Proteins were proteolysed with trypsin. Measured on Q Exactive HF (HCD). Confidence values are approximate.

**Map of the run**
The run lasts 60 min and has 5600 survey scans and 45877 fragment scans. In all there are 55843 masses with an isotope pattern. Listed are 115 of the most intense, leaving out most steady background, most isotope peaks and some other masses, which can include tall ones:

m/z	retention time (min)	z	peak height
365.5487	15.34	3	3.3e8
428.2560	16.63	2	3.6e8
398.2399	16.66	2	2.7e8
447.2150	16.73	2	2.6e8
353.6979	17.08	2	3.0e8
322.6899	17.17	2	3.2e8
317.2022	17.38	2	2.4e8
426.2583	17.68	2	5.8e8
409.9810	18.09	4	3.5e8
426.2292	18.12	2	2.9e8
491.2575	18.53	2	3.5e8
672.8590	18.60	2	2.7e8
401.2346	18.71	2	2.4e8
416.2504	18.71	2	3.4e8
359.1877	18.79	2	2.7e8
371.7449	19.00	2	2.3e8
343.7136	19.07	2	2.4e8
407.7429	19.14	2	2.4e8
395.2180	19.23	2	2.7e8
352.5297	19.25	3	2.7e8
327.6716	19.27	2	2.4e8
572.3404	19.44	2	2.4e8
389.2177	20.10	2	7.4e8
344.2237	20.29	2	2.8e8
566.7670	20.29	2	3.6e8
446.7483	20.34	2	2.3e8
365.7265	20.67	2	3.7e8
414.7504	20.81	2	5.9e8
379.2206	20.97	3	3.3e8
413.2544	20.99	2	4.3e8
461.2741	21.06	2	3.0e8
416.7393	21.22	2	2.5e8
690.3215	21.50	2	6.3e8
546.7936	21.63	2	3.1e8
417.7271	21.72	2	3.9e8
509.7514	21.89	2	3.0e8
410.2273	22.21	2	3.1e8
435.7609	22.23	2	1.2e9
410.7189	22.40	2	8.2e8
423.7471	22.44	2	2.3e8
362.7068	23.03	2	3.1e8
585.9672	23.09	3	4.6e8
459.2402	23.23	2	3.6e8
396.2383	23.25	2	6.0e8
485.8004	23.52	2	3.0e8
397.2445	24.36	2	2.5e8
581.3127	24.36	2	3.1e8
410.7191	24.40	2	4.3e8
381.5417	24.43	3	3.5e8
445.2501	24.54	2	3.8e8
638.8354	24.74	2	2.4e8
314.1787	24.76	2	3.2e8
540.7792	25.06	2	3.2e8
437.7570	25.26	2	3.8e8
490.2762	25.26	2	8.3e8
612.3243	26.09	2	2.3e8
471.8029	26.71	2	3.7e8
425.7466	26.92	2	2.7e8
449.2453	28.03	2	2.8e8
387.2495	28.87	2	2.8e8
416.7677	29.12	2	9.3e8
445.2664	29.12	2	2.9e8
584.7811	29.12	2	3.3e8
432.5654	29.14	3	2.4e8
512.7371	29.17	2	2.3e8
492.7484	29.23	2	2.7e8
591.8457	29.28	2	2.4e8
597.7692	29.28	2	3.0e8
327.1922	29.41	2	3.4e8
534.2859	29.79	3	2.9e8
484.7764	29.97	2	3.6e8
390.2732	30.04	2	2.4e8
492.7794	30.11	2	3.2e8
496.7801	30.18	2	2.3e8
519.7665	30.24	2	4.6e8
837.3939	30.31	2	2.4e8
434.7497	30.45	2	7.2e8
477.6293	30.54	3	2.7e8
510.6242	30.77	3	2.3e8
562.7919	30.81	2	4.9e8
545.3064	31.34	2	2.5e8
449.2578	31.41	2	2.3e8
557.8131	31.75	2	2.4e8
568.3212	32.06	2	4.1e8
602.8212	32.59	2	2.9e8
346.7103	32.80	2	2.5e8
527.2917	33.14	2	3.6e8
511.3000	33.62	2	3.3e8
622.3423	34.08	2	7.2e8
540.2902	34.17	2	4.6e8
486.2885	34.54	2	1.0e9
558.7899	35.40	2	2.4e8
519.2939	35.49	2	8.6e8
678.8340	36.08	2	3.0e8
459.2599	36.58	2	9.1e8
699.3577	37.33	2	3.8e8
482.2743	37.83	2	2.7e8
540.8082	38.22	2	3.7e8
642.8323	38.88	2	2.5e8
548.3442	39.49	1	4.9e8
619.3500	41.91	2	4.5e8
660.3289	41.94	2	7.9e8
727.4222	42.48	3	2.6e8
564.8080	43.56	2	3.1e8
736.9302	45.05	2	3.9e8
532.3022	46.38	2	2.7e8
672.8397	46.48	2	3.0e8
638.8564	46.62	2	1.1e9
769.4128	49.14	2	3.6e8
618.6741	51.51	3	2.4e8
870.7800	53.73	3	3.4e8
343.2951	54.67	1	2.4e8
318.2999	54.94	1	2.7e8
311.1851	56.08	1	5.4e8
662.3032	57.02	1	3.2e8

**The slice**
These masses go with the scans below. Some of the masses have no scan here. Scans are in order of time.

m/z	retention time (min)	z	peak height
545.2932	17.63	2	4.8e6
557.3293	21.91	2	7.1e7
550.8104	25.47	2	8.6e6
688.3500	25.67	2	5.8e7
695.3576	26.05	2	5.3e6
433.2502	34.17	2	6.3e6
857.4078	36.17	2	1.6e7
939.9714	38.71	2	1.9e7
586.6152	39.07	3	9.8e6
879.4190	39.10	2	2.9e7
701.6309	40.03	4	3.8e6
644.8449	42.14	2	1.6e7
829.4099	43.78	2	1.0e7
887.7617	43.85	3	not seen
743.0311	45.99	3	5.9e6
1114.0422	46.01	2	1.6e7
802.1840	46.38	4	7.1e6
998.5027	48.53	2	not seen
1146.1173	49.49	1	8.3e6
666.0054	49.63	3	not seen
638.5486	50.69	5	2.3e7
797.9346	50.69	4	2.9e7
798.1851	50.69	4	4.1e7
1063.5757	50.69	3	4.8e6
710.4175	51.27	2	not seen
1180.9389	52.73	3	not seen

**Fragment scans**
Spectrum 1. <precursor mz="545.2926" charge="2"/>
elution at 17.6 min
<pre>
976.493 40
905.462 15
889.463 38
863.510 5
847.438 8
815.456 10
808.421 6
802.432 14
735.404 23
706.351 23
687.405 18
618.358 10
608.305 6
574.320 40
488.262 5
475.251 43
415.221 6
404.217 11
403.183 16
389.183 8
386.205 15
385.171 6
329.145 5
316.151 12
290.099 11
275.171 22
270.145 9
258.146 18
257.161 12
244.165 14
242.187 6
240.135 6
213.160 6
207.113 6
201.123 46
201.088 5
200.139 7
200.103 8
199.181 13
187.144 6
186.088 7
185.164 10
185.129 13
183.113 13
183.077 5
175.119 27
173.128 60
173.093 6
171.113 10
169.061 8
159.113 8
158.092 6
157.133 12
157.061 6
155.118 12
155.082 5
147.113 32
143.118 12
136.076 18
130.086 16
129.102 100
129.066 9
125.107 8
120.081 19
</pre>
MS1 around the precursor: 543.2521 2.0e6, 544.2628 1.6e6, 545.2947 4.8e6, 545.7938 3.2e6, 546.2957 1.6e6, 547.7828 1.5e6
Fragment assignments: 147.11: y1; 275.17: y2; 404.22: y3; 475.25: y4; 574.32: y5; 687.41: y6; 802.43: y7; 889.46: y8; 976.49: y9; 201.12: b2; 403.18: b4; 129.10: y1-18; 130.09: y1-17; 257.16: y2-18; 258.15: y2-17; 386.21: y3-18; 183.11: b2-18; 270.15: b3-18; 385.17: b4-18; 173.13: a2; 143.12: internal-VA-28; 171.11: internal-VA; 173.09: internal-AE-28; 183.08: internal-AE-18; 185.16: internal-IV-28; 201.09: internal-AE; 213.16: internal-IV; 290.10: internal-SSD; 316.15: internal-SDI; 329.15: internal-AEQ; 415.22: internal-SDIV
Likeliest peptide: LSSDIVAEQK 99%

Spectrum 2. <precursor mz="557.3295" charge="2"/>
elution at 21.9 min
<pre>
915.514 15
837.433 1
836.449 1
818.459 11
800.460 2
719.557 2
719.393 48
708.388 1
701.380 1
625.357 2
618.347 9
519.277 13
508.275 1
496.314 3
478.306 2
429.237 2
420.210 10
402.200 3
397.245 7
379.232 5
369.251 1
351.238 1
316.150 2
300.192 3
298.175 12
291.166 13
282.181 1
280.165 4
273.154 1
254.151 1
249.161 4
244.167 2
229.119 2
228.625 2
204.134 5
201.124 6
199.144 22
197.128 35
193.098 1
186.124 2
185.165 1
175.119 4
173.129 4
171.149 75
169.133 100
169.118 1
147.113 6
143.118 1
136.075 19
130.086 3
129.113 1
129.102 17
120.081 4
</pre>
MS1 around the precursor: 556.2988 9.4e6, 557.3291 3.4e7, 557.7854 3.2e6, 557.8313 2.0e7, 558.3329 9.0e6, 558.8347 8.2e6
Fragment assignments: 147.11: y1; 204.13: y2; 291.17: y3; 420.21: y4; 519.28: y5; 618.35: y6; 719.39: y7; 818.46: y8; 915.51: y9; 199.14: b2; 496.31: b5; 129.10: y1-18; 130.09: y1-17; 186.12: y2-18; 273.15: y3-18; 402.20: y4-18; 701.38: y7-18; 478.31: b5-18; 171.15: a2; 169.13: internal-VP-28; 173.13: internal-VT-28; 197.13: internal-VP; 201.12: internal-VT; 229.12: internal-VE; 280.17: internal-PVT-18; 282.18: internal-VTV-18; 298.18: internal-PVT; 300.19: internal-VTV; 316.15: internal-VES; 397.25: internal-VPVT; 429.24: internal-TVVE; 625.36: internal-PVTVVE
Likeliest peptide: VVPVTVVESGK 99%

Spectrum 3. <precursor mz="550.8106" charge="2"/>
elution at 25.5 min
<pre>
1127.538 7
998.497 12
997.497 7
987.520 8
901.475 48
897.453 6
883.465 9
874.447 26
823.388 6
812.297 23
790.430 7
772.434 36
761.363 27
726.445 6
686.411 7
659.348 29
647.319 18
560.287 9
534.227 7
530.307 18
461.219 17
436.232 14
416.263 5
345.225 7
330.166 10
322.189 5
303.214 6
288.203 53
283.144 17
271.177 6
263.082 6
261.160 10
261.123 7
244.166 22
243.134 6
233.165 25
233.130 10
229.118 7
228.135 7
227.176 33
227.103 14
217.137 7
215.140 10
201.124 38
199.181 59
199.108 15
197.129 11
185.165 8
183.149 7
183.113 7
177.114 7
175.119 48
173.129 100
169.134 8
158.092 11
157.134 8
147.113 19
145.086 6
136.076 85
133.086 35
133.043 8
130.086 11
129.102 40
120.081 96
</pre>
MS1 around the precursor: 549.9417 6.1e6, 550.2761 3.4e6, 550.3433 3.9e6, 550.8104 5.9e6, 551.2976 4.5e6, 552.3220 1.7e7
Fragment assignments: 147.11: y1; 244.17: y2; 461.22: y4; 560.29: y5; 647.32: y6; 761.36: y7; 874.45: y8; 227.18: b2; 129.10: y1-18; 130.09: y1-17; 199.18: a2; 133.04: imm(C(cam))
Likeliest peptide: LLLNSVGC[+57.0215]PK 99%
Likely co-fragmented peptide: SLELENAGLR (2+, m/z 551.30): 175.12: y1; 201.12: b2; 288.20: y2; 330.17: b3; 345.23: y3; 416.26: y4; 530.31: y5; 659.35: y6; 772.43: y7; 901.48: y8

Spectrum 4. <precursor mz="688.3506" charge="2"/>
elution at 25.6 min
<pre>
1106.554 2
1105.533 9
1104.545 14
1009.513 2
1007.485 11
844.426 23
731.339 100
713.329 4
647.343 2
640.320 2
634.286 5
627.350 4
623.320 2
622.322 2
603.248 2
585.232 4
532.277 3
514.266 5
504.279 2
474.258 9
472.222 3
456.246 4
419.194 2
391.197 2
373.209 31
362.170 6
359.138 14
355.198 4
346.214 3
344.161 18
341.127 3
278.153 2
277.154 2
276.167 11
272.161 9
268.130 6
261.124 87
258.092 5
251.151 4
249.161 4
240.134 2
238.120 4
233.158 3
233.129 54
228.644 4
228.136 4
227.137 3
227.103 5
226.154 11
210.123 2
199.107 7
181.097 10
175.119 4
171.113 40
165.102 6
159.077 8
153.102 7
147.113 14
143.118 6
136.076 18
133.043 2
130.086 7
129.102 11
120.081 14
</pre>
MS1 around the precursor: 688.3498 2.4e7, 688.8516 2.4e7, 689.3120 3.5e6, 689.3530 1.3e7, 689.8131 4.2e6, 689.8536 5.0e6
Fragment assignments: 147.11: y1; 373.21: y3; 474.26: y4; 634.29: y5; 731.34: y6; 844.43: y7; 1007.49: y8; 1104.55: y9; 171.11: b2; 272.16: b3; 532.28: b5; 129.10: y1-18; 130.09: y1-17; 355.20: y3-18; 456.25: y4-18; 713.33: y6-18; 153.10: b2-18; 514.27: b5-18; 627.35: b6-18; 143.12: a2; 504.28: a5; 159.08: internal-GT; 181.10: internal-TP-18; 199.11: internal-TP; 227.10: internal-PE; 233.13: internal-PY-28; 249.16: internal-YI-28; 258.09: internal-PC[+57.0215]; 261.12: internal-PY; 277.15: internal-YI; 341.13: internal-PC[+57.0215]T-18; 344.16: internal-TPY-18; 359.14: internal-PC[+57.0215]T; 362.17: internal-TPY; 419.19: internal-GTPY; 472.22: internal-IPC[+57.0215]T; 585.23: internal-PC[+57.0215]TPE; 133.04: imm(C(cam)); 136.08: imm(Y)
Likeliest peptide: IGTPYIPC[+57.0215]TPEK 99%

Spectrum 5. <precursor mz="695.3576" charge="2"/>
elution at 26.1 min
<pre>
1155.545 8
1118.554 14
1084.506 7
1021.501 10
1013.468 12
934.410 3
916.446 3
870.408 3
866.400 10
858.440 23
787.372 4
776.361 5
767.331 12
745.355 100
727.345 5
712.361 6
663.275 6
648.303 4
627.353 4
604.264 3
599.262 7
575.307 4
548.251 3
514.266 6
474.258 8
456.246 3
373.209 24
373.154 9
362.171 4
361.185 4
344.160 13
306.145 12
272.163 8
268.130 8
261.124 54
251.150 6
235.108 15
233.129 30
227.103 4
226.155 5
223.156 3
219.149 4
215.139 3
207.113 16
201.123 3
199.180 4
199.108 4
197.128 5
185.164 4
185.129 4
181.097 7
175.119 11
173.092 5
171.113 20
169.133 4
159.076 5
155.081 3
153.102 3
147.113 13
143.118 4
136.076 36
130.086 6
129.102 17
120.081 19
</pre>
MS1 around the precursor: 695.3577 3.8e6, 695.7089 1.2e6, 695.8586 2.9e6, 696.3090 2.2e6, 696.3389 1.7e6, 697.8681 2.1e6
Compared with scan 4, this peptide measures about 14.01 Da heavier. Recurring here: scan 4's b2, b3, y1, y3 and y4. Shifted by that mass: scan 4's y5 to 648.30, y6 to 745.36, y7 to 858.44, y8 to 1021.50, y9 to 1118.55.
Fragment assignments: 147.11: y1; 373.21: y3; 474.26: y4; 648.30: y5; 745.36: y6; 858.44: y7; 1021.50: y8; 1118.55: y9; 171.11: b2; 272.16: b3; 129.10: y1-18; 130.09: y1-17; 456.25: y4-18; 727.35: y6-18; 153.10: b2-18; 514.27: b5-18; 627.35: b6-18; 143.12: a2; 159.08: internal-GT; 181.10: internal-TP-18; 199.11: internal-TP; 227.10: internal-PE; 233.13: internal-PY-28; 261.12: internal-PY; 344.16: internal-TPY-18; 362.17: internal-TPY; 373.15: internal-PC[+71.0371]T; 548.25: internal-YIPC[+71.0371]; 136.08: imm(Y)
Likeliest peptide: IGTPYIPC[+71.0371]TPEK 90%

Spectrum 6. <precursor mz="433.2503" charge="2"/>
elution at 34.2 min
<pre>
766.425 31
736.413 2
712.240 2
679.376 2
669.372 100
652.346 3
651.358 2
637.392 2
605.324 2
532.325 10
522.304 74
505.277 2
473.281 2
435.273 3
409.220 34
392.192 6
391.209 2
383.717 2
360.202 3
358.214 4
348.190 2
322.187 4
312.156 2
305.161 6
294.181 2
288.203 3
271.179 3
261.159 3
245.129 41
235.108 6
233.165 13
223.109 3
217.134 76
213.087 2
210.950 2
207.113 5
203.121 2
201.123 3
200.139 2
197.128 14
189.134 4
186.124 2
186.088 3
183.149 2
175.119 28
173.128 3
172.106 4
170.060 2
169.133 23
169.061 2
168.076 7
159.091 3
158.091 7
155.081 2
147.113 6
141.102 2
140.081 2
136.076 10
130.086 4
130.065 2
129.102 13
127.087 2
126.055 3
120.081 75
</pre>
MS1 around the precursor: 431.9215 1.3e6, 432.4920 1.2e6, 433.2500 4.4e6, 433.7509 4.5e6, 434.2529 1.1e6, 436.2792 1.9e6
Fragment assignments: 175.12: y1; 322.19: y2; 409.22: y3; 522.30: y4; 669.37: y5; 766.43: y6; 383.72: y6(2+); 197.13: b2; 158.09: y1-17; 305.16: y2-17; 391.21: y3-18; 392.19: y3-17; 505.28: y4-17; 651.36: y5-18; 652.35: y5-17; 169.13: a2; 173.13: internal-IS-28; 201.12: internal-IS; 207.11: internal-SF-28; 217.13: internal-PF-28; 233.17: internal-FI-28; 235.11: internal-SF; 245.13: internal-PF; 261.16: internal-FI; 348.19: internal-FIS; 358.21: internal-PFI; 120.08: imm(F)
Likeliest peptide: VPFISFR 99%

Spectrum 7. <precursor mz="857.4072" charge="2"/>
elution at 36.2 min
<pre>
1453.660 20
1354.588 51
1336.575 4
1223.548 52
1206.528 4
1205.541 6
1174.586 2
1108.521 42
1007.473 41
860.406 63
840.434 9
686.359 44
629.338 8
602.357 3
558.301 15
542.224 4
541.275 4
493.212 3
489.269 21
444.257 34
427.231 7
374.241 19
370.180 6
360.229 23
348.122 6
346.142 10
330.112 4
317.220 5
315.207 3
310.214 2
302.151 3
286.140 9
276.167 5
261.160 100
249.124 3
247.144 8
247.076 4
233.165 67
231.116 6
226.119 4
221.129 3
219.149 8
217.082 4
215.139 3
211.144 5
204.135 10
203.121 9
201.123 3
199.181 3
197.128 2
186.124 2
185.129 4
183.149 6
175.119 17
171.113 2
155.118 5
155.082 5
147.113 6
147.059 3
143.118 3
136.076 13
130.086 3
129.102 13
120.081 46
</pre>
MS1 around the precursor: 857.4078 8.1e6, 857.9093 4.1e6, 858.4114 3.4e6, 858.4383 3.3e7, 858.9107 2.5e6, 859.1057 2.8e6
Fragment assignments: none made
Likeliest peptide: no peptide assigned

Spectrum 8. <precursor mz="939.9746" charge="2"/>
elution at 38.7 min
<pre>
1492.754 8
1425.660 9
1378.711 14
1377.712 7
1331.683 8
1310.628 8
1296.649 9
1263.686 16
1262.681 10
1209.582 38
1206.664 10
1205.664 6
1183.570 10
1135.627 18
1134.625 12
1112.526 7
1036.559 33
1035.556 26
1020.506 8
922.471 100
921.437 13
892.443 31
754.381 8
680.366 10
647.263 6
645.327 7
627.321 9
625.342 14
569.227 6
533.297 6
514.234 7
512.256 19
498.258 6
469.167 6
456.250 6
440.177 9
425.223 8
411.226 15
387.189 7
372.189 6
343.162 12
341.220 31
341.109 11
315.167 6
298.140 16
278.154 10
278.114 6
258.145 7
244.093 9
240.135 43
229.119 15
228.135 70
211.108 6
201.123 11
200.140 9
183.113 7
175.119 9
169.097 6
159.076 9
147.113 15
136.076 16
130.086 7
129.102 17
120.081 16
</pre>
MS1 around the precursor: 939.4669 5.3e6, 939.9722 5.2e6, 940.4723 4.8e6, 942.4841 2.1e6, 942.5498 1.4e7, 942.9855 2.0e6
Fragment assignments: 147.11: y1; 533.30: y5; 680.37: y6; 892.44: y8; 1112.53: y10; 1209.58: y11; 1310.63: y12; 1425.66: y13; 228.14: b2; 341.22: b3; 129.10: y1-18; 130.09: y1-17; 211.11: b2-17; 200.14: a2; 387.19: internal-TGEV; 456.25: internal-NLLD; 120.08: imm(F); 136.08: imm(Y)
Likeliest peptide: INLLDTPGYPDFTGEVK 99%

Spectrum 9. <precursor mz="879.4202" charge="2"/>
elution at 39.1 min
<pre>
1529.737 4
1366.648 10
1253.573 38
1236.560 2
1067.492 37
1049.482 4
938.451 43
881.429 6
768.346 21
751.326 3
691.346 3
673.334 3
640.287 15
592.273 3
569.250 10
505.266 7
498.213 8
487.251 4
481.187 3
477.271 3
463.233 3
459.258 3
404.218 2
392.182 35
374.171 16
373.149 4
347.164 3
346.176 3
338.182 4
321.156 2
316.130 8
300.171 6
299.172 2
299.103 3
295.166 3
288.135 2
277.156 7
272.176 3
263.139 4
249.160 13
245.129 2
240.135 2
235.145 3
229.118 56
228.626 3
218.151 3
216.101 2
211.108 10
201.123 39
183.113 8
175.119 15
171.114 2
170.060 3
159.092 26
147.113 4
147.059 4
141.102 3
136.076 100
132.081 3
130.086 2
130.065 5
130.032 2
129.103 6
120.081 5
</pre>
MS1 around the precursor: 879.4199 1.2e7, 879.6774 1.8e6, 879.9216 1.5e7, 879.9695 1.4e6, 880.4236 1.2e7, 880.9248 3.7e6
Fragment assignments: 175.12: y1; 338.18: y2; 498.21: y3; 569.25: y4; 640.29: y5; 768.35: y6; 881.43: y7; 938.45: y8; 1067.49: y9; 1253.57: y10; 1366.65: y11; 229.12: b2; 392.18: b3; 505.27: b4; 691.35: b5; 321.16: y2-17; 481.19: y3-17; 751.33: y6-17; 1049.48: y9-18; 211.11: b2-18; 374.17: b3-18; 487.25: b4-18; 673.33: b5-18; 201.12: a2; 477.27: a4; 171.11: internal-GI; 235.15: internal-VY-28; 249.16: internal-YL-28; 263.14: internal-VY; 272.18: internal-LW-28; 277.16: internal-YL; 288.14: internal-WE-28; 299.17: internal-GIQ; 300.17: internal-LW; 316.13: internal-WE; 373.15: internal-WEG; 463.23: internal-YLW; 592.27: internal-YLWE; 136.08: imm(Y); 159.09: imm(W)
Likeliest peptide: EVYLWEGIQAAC[+57.0215]YR 99%

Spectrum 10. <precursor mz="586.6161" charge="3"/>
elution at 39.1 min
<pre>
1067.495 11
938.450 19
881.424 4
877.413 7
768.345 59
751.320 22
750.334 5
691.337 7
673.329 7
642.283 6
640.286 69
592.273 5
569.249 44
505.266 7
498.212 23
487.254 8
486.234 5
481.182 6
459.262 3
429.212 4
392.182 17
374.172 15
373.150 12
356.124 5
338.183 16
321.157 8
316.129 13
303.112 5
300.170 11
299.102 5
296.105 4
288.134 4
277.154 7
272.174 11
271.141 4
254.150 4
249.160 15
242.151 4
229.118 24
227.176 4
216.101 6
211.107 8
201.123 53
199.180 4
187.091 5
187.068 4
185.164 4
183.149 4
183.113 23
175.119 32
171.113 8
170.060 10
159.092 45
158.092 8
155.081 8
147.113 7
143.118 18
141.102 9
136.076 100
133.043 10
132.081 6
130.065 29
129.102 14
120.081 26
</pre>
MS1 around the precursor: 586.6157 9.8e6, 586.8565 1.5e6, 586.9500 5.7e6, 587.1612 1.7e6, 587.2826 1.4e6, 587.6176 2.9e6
The same neutral mass as scan 9, in a different charge state and at about the same time. Recurring here: that scan's y2, y3, y4, y5, y6, y7, y8 and y9.
Fragment assignments: 175.12: y1; 338.18: y2; 498.21: y3; 569.25: y4; 640.29: y5; 768.35: y6; 881.42: y7; 938.45: y8; 1067.50: y9; 229.12: b2; 392.18: b3; 505.27: b4; 877.41: b7; 158.09: y1-17; 321.16: y2-17; 481.18: y3-17; 751.32: y6-17; 211.11: b2-18; 374.17: b3-18; 487.25: b4-18; 673.33: b5-18; 201.12: a2; 143.12: internal-GI-28; 171.11: internal-GI; 242.15: internal-IQ; 249.16: internal-YL-28; 271.14: internal-QAA; 272.17: internal-LW-28; 277.15: internal-YL; 288.13: internal-WE-28; 300.17: internal-LW; 303.11: internal-AAC[+57.0215]; 316.13: internal-WE; 373.15: internal-WEG; 429.21: internal-LWE; 486.23: internal-LWEG; 592.27: internal-YLWE; 133.04: imm(C(cam)); 136.08: imm(Y); 159.09: imm(W)
Likeliest peptide: EVYLWEGIQAAC[+57.0215]YR 99%

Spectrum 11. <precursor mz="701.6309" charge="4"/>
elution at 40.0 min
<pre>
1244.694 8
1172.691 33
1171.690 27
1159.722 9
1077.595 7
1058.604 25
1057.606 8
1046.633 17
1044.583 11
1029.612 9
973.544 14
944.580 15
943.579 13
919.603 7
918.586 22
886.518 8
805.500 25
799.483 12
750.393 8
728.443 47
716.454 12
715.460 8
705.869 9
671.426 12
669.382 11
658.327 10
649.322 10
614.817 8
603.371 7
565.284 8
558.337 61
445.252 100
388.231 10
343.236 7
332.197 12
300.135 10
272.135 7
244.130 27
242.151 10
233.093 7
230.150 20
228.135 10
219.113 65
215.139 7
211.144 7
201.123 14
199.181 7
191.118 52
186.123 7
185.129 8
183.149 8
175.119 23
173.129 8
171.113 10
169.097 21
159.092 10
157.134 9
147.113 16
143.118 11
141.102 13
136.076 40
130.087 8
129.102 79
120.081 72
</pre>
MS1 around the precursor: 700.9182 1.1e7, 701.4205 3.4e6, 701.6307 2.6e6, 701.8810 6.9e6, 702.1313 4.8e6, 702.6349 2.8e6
Fragment assignments: 175.12: y1; 388.23: y3; 445.25: y4; 558.34: y5; 671.43: y6; 728.44: y7; 799.48: y8; 886.52: y9; 973.54: y10; 1044.58: y11; 1244.69: y13; 219.11: b2; 332.20: b3; 272.14: y2-17; 191.12: a2; 141.10: internal-PA-28; 143.12: internal-GL-28; 157.13: internal-IA-28; 169.10: internal-PA; 171.11: internal-GL; 173.13: internal-SI-28; 183.15: internal-LP-28; 185.13: internal-IA; 201.12: internal-SI; 211.14: internal-LP; 242.15: internal-AGL; 120.08: imm(F)
Likeliest peptide: AFLPAMIASNHGHLVSIASSAGLIGVNR 90%

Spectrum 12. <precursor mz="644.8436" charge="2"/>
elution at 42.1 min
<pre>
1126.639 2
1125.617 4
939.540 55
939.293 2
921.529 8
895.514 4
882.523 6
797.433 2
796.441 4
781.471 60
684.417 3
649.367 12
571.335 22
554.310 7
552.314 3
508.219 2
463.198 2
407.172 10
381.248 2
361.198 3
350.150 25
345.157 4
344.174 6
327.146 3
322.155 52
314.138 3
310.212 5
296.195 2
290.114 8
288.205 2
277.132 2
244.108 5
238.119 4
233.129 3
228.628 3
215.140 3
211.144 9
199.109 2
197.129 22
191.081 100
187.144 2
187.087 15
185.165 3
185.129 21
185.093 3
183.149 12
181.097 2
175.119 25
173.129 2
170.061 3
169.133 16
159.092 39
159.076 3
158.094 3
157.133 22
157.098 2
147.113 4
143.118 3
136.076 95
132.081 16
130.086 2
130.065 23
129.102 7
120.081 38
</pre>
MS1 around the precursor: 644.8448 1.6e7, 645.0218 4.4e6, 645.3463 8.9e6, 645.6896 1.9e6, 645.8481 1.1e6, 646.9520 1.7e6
Fragment assignments: 175.12: y1; 361.20: y2; 571.34: y4; 684.42: y5; 781.47: y6; 882.52: y7; 939.54: y8; 1125.62: y9; 350.15: b2; 407.17: b3; 508.22: b4; 158.09: y1-17; 344.17: y2-17; 554.31: y4-17; 921.53: y8-18; 322.16: a2; 159.08: internal-GT; 181.10: internal-TP-18; 183.15: internal-PL-28; 199.11: internal-TP; 211.14: internal-PL; 244.11: internal-WG; 327.15: internal-WGT-18; 345.16: internal-WGT; 136.08: imm(Y); 159.09: imm(W)
Likeliest peptide: YWGTPLPIWR 99%

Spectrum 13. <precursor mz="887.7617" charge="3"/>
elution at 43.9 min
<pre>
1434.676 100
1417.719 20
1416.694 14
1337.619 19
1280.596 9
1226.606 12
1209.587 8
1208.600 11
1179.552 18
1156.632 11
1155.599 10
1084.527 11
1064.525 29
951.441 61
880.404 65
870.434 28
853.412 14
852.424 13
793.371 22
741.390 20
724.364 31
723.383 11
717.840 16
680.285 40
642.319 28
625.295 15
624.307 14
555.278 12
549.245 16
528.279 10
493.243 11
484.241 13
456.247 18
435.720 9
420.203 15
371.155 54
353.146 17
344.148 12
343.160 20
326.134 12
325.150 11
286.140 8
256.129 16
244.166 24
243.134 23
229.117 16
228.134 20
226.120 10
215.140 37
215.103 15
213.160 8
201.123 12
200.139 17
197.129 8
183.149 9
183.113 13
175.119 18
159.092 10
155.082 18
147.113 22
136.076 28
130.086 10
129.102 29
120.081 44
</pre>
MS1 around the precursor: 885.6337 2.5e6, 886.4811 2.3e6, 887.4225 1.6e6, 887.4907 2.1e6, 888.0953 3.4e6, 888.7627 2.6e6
Fragment assignments: 175.12: y1; 420.20: y3; 549.25: y4; 680.29: y5; 793.37: y6; 880.40: y7; 951.44: y8; 1064.53: y9; 1179.55: y10; 1280.60: y11; 1337.62: y12; 1434.68: y13; 717.84: y13(2+); 228.13: b2; 528.28: b6; 642.32: b7; 741.39: b8; 870.43: b9; 1084.53: b11; 1226.61: b13; 325.15: b4-17; 624.31: b7-18; 625.30: b7-17; 723.38: b8-18; 724.36: b8-17; 852.42: b9-18; 853.41: b9-17; 1208.60: b13-18; 1209.59: b13-17; 200.14: a2; 155.08: internal-PG; 183.11: internal-SI-18; 201.12: internal-SI; 215.10: internal-VD; 226.12: internal-APG; 229.12: internal-VE; 256.13: internal-PGT; 286.14: internal-VDA; 326.13: internal-EVD-18; 343.16: internal-NVE; 344.15: internal-EVD; 371.16: internal-PGTD; 484.24: internal-PGTDL; 555.28: internal-PGTDLA
Likeliest peptide: QVGGSVNVEVDAAPGTDLASIMENMR with an M+1 precursor 99%

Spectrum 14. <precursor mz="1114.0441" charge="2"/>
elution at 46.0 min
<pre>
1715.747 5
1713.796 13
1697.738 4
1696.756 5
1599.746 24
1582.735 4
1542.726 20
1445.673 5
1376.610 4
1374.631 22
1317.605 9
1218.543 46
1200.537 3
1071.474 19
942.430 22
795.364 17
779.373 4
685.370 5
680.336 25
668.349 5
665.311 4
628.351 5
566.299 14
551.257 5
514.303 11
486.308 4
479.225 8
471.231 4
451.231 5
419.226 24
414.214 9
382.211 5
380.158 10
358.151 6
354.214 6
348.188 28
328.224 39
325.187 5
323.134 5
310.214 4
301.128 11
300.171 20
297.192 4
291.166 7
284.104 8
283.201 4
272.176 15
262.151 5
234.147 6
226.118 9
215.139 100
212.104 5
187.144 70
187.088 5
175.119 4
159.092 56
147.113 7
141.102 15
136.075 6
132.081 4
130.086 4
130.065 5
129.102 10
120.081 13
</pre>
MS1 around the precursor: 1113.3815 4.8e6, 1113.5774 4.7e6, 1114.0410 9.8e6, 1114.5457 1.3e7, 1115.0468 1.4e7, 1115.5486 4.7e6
Fragment assignments: 147.11: y1; 234.15: y2; 291.17: y3; 348.19: y4; 419.23: y5; 566.30: y6; 680.34: y7; 795.36: y8; 942.43: y9; 1071.47: y10; 1218.54: y11; 1317.61: y12; 1374.63: y13; 1445.67: y14; 1542.73: y15; 1599.75: y16; 1713.80: y17; 215.14: b2; 328.22: b3; 514.30: b4; 628.35: b5; 685.37: b6; 129.10: y1-18; 130.09: y1-17; 1200.54: y11-18; 1696.76: y17-17; 310.21: b3-18; 187.14: a2; 486.31: a4; 226.12: internal-GPA; 272.18: internal-LW-28; 300.17: internal-LW; 301.13: internal-WN; 325.19: internal-PAGV; 358.15: internal-WNG; 414.21: internal-LWN; 120.08: imm(F); 159.09: imm(W)
Likeliest peptide: TILWNGPAGVFEFDNFAGGSK 99%

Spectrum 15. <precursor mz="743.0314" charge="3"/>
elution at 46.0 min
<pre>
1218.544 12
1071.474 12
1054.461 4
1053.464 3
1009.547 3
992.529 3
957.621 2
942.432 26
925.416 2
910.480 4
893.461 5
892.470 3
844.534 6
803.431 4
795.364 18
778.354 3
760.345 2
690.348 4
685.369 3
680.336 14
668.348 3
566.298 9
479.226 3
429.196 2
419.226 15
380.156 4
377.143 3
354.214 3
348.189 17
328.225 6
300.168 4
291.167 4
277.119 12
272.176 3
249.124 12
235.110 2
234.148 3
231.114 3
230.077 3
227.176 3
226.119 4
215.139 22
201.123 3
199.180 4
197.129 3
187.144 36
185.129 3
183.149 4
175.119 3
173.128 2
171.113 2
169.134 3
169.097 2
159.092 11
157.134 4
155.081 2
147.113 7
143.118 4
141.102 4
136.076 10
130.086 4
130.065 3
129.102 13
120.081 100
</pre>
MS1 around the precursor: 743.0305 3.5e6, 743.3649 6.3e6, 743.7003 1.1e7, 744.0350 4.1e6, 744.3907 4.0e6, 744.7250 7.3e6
Same neutral mass as scan 14, at another charge and at about the same time. The peaks in common include scan 14's y4, y5, y6, y7, y8, y9, y10 and y11.
Fragment assignments: 147.11: y1; 234.15: y2; 291.17: y3; 348.19: y4; 419.23: y5; 566.30: y6; 680.34: y7; 795.36: y8; 942.43: y9; 1071.47: y10; 1218.54: y11; 215.14: b2; 328.23: b3; 685.37: b6; 910.48: b9; 1009.55: b10; 129.10: y1-18; 130.09: y1-17; 1053.46: y10-18; 197.13: b2-18; 892.47: b9-18; 893.46: b9-17; 992.53: b10-17; 187.14: a2; 141.10: internal-PA-28; 155.08: internal-GP; 169.10: internal-PA; 199.18: internal-IL-28; 226.12: internal-GPA; 227.18: internal-IL; 230.08: internal-DN; 249.12: internal-FE-28; 277.12: internal-FE; 120.08: imm(F); 159.09: imm(W); 1054.46: y10-18 13C
Likeliest peptide: TILWNGPAGVFEFDNFAGGSK 99%

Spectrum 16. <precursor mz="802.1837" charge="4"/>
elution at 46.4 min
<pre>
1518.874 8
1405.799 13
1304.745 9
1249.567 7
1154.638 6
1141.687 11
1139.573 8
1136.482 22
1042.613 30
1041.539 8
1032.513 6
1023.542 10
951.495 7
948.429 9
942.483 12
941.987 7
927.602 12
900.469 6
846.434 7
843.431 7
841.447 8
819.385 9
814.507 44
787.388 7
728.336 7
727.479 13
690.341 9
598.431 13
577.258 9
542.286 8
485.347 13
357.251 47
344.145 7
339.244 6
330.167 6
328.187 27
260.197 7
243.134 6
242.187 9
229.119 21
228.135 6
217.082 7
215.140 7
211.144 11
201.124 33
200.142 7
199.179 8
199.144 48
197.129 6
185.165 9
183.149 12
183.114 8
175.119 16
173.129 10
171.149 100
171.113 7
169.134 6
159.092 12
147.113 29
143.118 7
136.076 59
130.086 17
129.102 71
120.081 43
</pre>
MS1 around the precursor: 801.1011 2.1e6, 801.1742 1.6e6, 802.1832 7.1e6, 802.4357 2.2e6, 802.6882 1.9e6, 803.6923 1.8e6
Fragment assignments: 147.11: y1; 260.20: y2; 357.25: y3; 485.35: y4; 598.43: y5; 727.48: y6; 814.51: y7; 927.60: y8; 1042.61: y9; 1141.69: y10; 1304.75: y11; 1405.80: y12; 1518.87: y13; 199.14: b2; 328.19: b3; 542.29: b5; 787.39: b13(2+); 900.47: b15(2+); 1032.51: b17(2+); 1139.57: b19(2+); 129.10: y1-18; 130.09: y1-17; 242.19: y2-18; 941.99: b16-18(2+); 942.48: b16-17(2+); 171.15: a2; 173.13: internal-LS-28; 183.11: internal-LS-18; 183.15: internal-PL-28; 197.13: internal-LT-18; 201.12: internal-LS; 211.14: internal-PL; 215.14: internal-LT; 217.08: internal-SE; 229.12: internal-VE; 243.13: internal-EL; 330.17: internal-LSE; 344.15: internal-EVD; 136.08: imm(Y)
Likeliest peptide: VVEVDIM[+15.9949]KDYIDHLLTYVDLSELKPLK with an M+1 precursor 98%

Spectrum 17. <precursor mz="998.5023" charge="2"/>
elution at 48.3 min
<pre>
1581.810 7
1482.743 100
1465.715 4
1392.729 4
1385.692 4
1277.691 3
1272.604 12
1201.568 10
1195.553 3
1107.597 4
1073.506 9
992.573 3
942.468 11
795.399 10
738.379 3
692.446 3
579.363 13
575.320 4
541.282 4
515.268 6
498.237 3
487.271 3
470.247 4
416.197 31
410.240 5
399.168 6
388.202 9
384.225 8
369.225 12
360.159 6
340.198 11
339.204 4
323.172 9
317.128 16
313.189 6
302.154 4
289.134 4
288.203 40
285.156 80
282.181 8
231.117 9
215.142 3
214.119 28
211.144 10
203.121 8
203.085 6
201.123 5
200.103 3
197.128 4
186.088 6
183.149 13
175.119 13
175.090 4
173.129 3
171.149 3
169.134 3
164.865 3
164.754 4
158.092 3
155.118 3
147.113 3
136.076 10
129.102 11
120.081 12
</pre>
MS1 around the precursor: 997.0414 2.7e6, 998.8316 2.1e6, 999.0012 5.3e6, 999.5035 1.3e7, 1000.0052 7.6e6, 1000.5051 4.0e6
Fragment assignments: 175.12: y1; 369.23: y3; 579.36: y5; 692.45: y6; 992.57: y8; 1107.60: y9; 1277.69: y11; 1392.73: y12; 231.12: b2; 360.16: b3; 158.09: y1-17; 203.12: a2
Likeliest peptide: VMELMDAVDNWIPLPPR 90%

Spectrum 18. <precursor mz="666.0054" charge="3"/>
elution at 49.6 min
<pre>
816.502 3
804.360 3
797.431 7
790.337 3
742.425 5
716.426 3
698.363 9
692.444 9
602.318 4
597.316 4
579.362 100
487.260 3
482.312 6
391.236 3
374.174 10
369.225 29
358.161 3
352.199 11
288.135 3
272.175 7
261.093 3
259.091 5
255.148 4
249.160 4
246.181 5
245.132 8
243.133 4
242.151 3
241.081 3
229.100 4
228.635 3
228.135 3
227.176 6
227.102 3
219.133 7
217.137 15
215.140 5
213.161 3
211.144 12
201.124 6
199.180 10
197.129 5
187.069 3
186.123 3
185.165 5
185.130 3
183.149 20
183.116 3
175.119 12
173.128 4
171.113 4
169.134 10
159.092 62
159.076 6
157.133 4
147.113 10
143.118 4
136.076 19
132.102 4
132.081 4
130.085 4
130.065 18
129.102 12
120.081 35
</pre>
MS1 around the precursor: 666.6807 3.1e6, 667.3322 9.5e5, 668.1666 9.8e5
The same neutral mass as scan 17, in a different charge state. Recurring here: scan 17's y1, y3, y5 and y6.
Fragment assignments: 175.12: y1; 272.18: y2; 369.23: y3; 482.31: y4; 579.36: y5; 692.44: y6; 790.34: b7; 255.15: y2-17; 352.20: y3-17; 143.12: internal-AV-28; 171.11: internal-AV; 183.15: internal-IP-28; 211.14: internal-IP; 215.14: internal-EL-28; 217.14: internal-LM-28; 243.13: internal-EL; 245.13: internal-LM; 261.09: internal-ME; 374.17: internal-MEL; 159.09: imm(W)
Likeliest peptide: VMELMDAVDNWIPLPPR 90%

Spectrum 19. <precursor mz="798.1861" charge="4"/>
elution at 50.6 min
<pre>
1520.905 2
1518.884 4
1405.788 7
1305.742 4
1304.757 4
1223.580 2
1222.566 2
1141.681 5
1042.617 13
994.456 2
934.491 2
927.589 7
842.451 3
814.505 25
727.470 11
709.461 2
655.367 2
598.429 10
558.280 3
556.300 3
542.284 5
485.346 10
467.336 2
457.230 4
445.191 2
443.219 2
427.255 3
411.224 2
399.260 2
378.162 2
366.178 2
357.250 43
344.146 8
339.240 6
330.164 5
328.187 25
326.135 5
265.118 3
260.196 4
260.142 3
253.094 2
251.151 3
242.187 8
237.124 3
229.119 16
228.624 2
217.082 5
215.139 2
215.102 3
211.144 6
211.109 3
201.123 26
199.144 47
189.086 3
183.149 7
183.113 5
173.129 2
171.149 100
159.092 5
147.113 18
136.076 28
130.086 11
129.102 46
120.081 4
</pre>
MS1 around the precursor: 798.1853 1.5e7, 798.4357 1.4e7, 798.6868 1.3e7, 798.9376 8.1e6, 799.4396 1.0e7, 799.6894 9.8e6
Fragment assignments: 147.11: y1; 260.20: y2; 357.25: y3; 485.35: y4; 598.43: y5; 727.47: y6; 814.51: y7; 927.59: y8; 1042.62: y9; 1141.68: y10; 1304.76: y11; 1405.79: y12; 1518.88: y13; 199.14: b2; 328.19: b3; 427.26: b4; 542.28: b5; 655.37: b6; 129.10: y1-18; 130.09: y1-17; 242.19: y2-18; 339.24: y3-18; 467.34: y4-18; 709.46: y6-18; 171.15: a2; 399.26: a4; 173.13: internal-LS-28; 183.11: internal-LS-18; 183.15: internal-PL-28; 189.09: internal-SE-28; 201.12: internal-LS; 211.11: internal-VE-18; 211.14: internal-PL; 215.10: internal-VD; 215.14: internal-LT; 217.08: internal-SE; 229.12: internal-VE; 237.12: internal-TY-28; 251.15: internal-HL; 253.09: internal-DH; 260.14: internal-MK; 265.12: internal-TY; 326.14: internal-EVD-18; 330.16: internal-LSE; 344.15: internal-EVD; 366.18: internal-IDH; 445.19: internal-DLSE; 457.23: internal-EVDI; 136.08: imm(Y)
Likeliest peptide: VVEVDIMKDYIDHLLTYVDLSELKPLK with an M+1 precursor 99%

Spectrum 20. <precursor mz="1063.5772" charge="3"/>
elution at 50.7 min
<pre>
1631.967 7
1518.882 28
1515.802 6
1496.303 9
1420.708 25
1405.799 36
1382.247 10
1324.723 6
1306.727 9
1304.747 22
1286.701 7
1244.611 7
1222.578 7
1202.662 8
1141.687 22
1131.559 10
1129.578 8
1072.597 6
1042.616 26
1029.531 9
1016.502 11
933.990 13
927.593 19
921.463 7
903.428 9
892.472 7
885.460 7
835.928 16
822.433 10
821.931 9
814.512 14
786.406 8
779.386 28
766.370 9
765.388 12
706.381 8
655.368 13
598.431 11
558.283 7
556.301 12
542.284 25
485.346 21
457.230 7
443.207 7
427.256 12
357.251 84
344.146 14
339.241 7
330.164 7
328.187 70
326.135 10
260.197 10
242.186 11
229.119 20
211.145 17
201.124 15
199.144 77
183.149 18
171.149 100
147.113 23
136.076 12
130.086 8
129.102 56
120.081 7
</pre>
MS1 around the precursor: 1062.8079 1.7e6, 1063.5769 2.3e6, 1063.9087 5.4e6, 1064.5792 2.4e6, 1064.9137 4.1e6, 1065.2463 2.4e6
Fragment assignments: 147.11: y1; 260.20: y2; 357.25: y3; 485.35: y4; 598.43: y5; 814.51: y7; 927.59: y8; 1042.62: y9; 1141.69: y10; 1304.75: y11; 1405.80: y12; 1518.88: y13; 1631.97: y14; 199.14: b2; 328.19: b3; 427.26: b4; 542.28: b5; 655.37: b6; 786.41: b7; 1029.53: b9; 1420.71: b12; 779.39: b13(2+); 835.93: b14(2+); 892.47: b15(2+); 129.10: y1-18; 130.09: y1-17; 242.19: y2-18; 339.24: y3-18; 933.99: b16-18(2+); 171.15: a2; 183.15: internal-PL-28; 201.12: internal-LS; 211.15: internal-PL; 229.12: internal-VE; 326.14: internal-EVD-18; 330.16: internal-LSE; 344.15: internal-EVD; 457.23: internal-EVDI; 136.08: imm(Y)
Likeliest peptide: VVEVDIMKDYIDHLLTYVDLSELKPLK 99%

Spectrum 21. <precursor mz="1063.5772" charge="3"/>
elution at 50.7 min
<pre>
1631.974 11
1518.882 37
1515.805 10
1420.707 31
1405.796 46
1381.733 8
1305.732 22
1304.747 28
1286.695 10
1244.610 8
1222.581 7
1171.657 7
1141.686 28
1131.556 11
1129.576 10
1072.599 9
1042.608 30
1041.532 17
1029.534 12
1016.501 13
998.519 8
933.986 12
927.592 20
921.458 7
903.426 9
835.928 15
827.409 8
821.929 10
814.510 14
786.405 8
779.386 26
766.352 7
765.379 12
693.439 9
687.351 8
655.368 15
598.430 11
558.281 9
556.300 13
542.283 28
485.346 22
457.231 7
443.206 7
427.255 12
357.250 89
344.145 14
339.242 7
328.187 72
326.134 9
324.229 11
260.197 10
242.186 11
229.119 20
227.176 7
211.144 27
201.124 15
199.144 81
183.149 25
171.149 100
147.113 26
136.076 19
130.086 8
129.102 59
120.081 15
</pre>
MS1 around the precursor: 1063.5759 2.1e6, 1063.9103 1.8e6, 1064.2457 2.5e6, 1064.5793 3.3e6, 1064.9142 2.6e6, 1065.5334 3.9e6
Same precursor as scan 20 and at about the same time. Shared peaks include scan 20's y7, y8, y9, y10, y11, y12, y13 and y14.
Fragment assignments: 147.11: y1; 260.20: y2; 357.25: y3; 485.35: y4; 598.43: y5; 814.51: y7; 927.59: y8; 1042.61: y9; 1141.69: y10; 1304.75: y11; 1405.80: y12; 1518.88: y13; 1631.97: y14; 1381.73: y23(2+); 199.14: b2; 328.19: b3; 427.26: b4; 542.28: b5; 655.37: b6; 786.41: b7; 1029.53: b9; 1420.71: b12; 779.39: b13(2+); 835.93: b14(2+); 129.10: y1-18; 130.09: y1-17; 242.19: y2-18; 339.24: y3-18; 827.41: b14-17(2+); 933.99: b16-18(2+); 171.15: a2; 183.15: internal-PL-28; 201.12: internal-LS; 211.14: internal-PL; 227.18: internal-LL; 229.12: internal-VE; 326.13: internal-EVD-18; 344.15: internal-EVD; 457.23: internal-EVDI; 136.08: imm(Y)
Likeliest peptide: VVEVDIMKDYIDHLLTYVDLSELKPLK 99%

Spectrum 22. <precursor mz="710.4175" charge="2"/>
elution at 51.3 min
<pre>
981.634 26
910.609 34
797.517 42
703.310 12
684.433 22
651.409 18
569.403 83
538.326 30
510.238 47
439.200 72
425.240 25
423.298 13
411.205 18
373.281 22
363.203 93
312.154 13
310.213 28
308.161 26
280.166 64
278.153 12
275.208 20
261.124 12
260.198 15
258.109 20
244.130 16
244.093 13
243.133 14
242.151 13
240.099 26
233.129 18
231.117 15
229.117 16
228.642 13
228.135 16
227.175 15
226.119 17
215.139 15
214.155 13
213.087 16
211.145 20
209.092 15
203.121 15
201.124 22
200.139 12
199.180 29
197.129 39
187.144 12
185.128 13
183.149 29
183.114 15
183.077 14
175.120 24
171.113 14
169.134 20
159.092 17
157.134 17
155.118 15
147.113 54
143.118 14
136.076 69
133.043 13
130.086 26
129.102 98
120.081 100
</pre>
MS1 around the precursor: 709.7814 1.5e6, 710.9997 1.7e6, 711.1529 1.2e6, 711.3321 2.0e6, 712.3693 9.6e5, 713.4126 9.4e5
Fragment assignments: 147.11: y1; 260.20: y2; 373.28: y3; 569.40: y5; 684.43: y6; 797.52: y7; 981.63: y9; 209.09: b2; 308.16: b3; 439.20: b4; 510.24: b5; 129.10: y1-18; 130.09: y1-17; 280.17: a3; 411.21: a4; 310.21: internal-PVL; 312.15: internal-DPV; 423.30: internal-PVLI; 425.24: internal-LDPV
Likeliest peptide: [-17.0265]-QPVMAILDPVLIK 99%

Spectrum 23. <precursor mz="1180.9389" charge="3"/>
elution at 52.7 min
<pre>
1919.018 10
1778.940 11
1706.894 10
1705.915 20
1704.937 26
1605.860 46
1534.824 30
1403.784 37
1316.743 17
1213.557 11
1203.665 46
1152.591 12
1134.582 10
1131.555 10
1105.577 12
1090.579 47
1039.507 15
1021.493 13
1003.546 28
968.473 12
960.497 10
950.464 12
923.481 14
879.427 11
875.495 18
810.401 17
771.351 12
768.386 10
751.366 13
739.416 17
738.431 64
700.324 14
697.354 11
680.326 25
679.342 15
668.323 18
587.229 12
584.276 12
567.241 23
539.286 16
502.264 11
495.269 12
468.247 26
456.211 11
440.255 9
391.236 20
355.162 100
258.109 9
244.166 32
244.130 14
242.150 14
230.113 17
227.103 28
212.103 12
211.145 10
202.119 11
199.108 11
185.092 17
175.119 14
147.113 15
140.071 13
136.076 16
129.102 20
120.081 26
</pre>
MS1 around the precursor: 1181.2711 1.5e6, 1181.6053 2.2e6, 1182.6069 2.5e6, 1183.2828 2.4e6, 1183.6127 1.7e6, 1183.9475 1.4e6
Fragment assignments: 147.11: y1; 244.17: y2; 391.24: y3; 738.43: y6; 875.50: y7; 1003.55: y9; 1090.58: y10; 1203.67: y11; 1316.74: y12; 1403.78: y13; 1534.82: y14; 1605.86: y15; 1704.94: y16; 1706.89: y32(2+); 230.11: b2; 456.21: b4; 584.28: b5; 697.35: b6; 768.39: b7; 968.47: b9; 1039.51: b10; 1152.59: b11; 129.10: y1-18; 212.10: b2-18; 567.24: b5-17; 679.34: b6-18; 680.33: b6-17; 751.37: b7-17; 879.43: b8-18; 950.46: b9-18; 1021.49: b10-18; 1134.58: b11-18; 202.12: a2; 199.11: internal-TP; 227.10: internal-PE; 242.15: internal-QI; 258.11: internal-EQ; 355.16: internal-PEQ; 468.25: internal-PEQI; 495.27: internal-PHLF; 539.29: internal-PEQIA; 668.32: internal-PEQIAE; 120.08: imm(F)
Likeliest peptide: QTPEQIAEAALQEDVNVVAMSILSGAHPHLFPK 99%

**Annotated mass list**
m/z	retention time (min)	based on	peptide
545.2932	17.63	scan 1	LSSDIVAEQK
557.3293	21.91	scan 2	VVPVTVVESGK
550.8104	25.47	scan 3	LLLNSVGC[+57.0215]PK
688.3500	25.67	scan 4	IGTPYIPC[+57.0215]TPEK
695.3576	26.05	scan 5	IGTPYIPC[+71.0371]TPEK
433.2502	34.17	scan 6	VPFISFR
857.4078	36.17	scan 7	unknown
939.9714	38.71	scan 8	INLLDTPGYPDFTGEVK
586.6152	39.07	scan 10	EVYLWEGIQAAC[+57.0215]YR
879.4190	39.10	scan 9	EVYLWEGIQAAC[+57.0215]YR
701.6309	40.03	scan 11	AFLPAMIASNHGHLVSIASSAGLIGVNR
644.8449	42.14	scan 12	YWGTPLPIWR
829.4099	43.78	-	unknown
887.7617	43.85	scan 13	QVGGSVNVEVDAAPGTDLASIMENMR with an M+1 precursor
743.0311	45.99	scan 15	TILWNGPAGVFEFDNFAGGSK
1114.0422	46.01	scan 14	TILWNGPAGVFEFDNFAGGSK
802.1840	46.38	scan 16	VVEVDIM[+15.9949]KDYIDHLLTYVDLSELKPLK with an M+1 precursor
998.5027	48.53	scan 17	VMELMDAVDNWIPLPPR
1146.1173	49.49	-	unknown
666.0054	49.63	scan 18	VMELMDAVDNWIPLPPR
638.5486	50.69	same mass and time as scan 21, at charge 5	VVEVDIMKDYIDHLLTYVDLSELKPLK
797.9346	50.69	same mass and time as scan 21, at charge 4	VVEVDIMKDYIDHLLTYVDLSELKPLK
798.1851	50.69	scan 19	VVEVDIMKDYIDHLLTYVDLSELKPLK with an M+1 precursor
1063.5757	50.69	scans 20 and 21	VVEVDIMKDYIDHLLTYVDLSELKPLK
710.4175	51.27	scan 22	[-17.0265]-QPVMAILDPVLIK
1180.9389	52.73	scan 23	QTPEQIAEAALQEDVNVVAMSILSGAHPHLFPK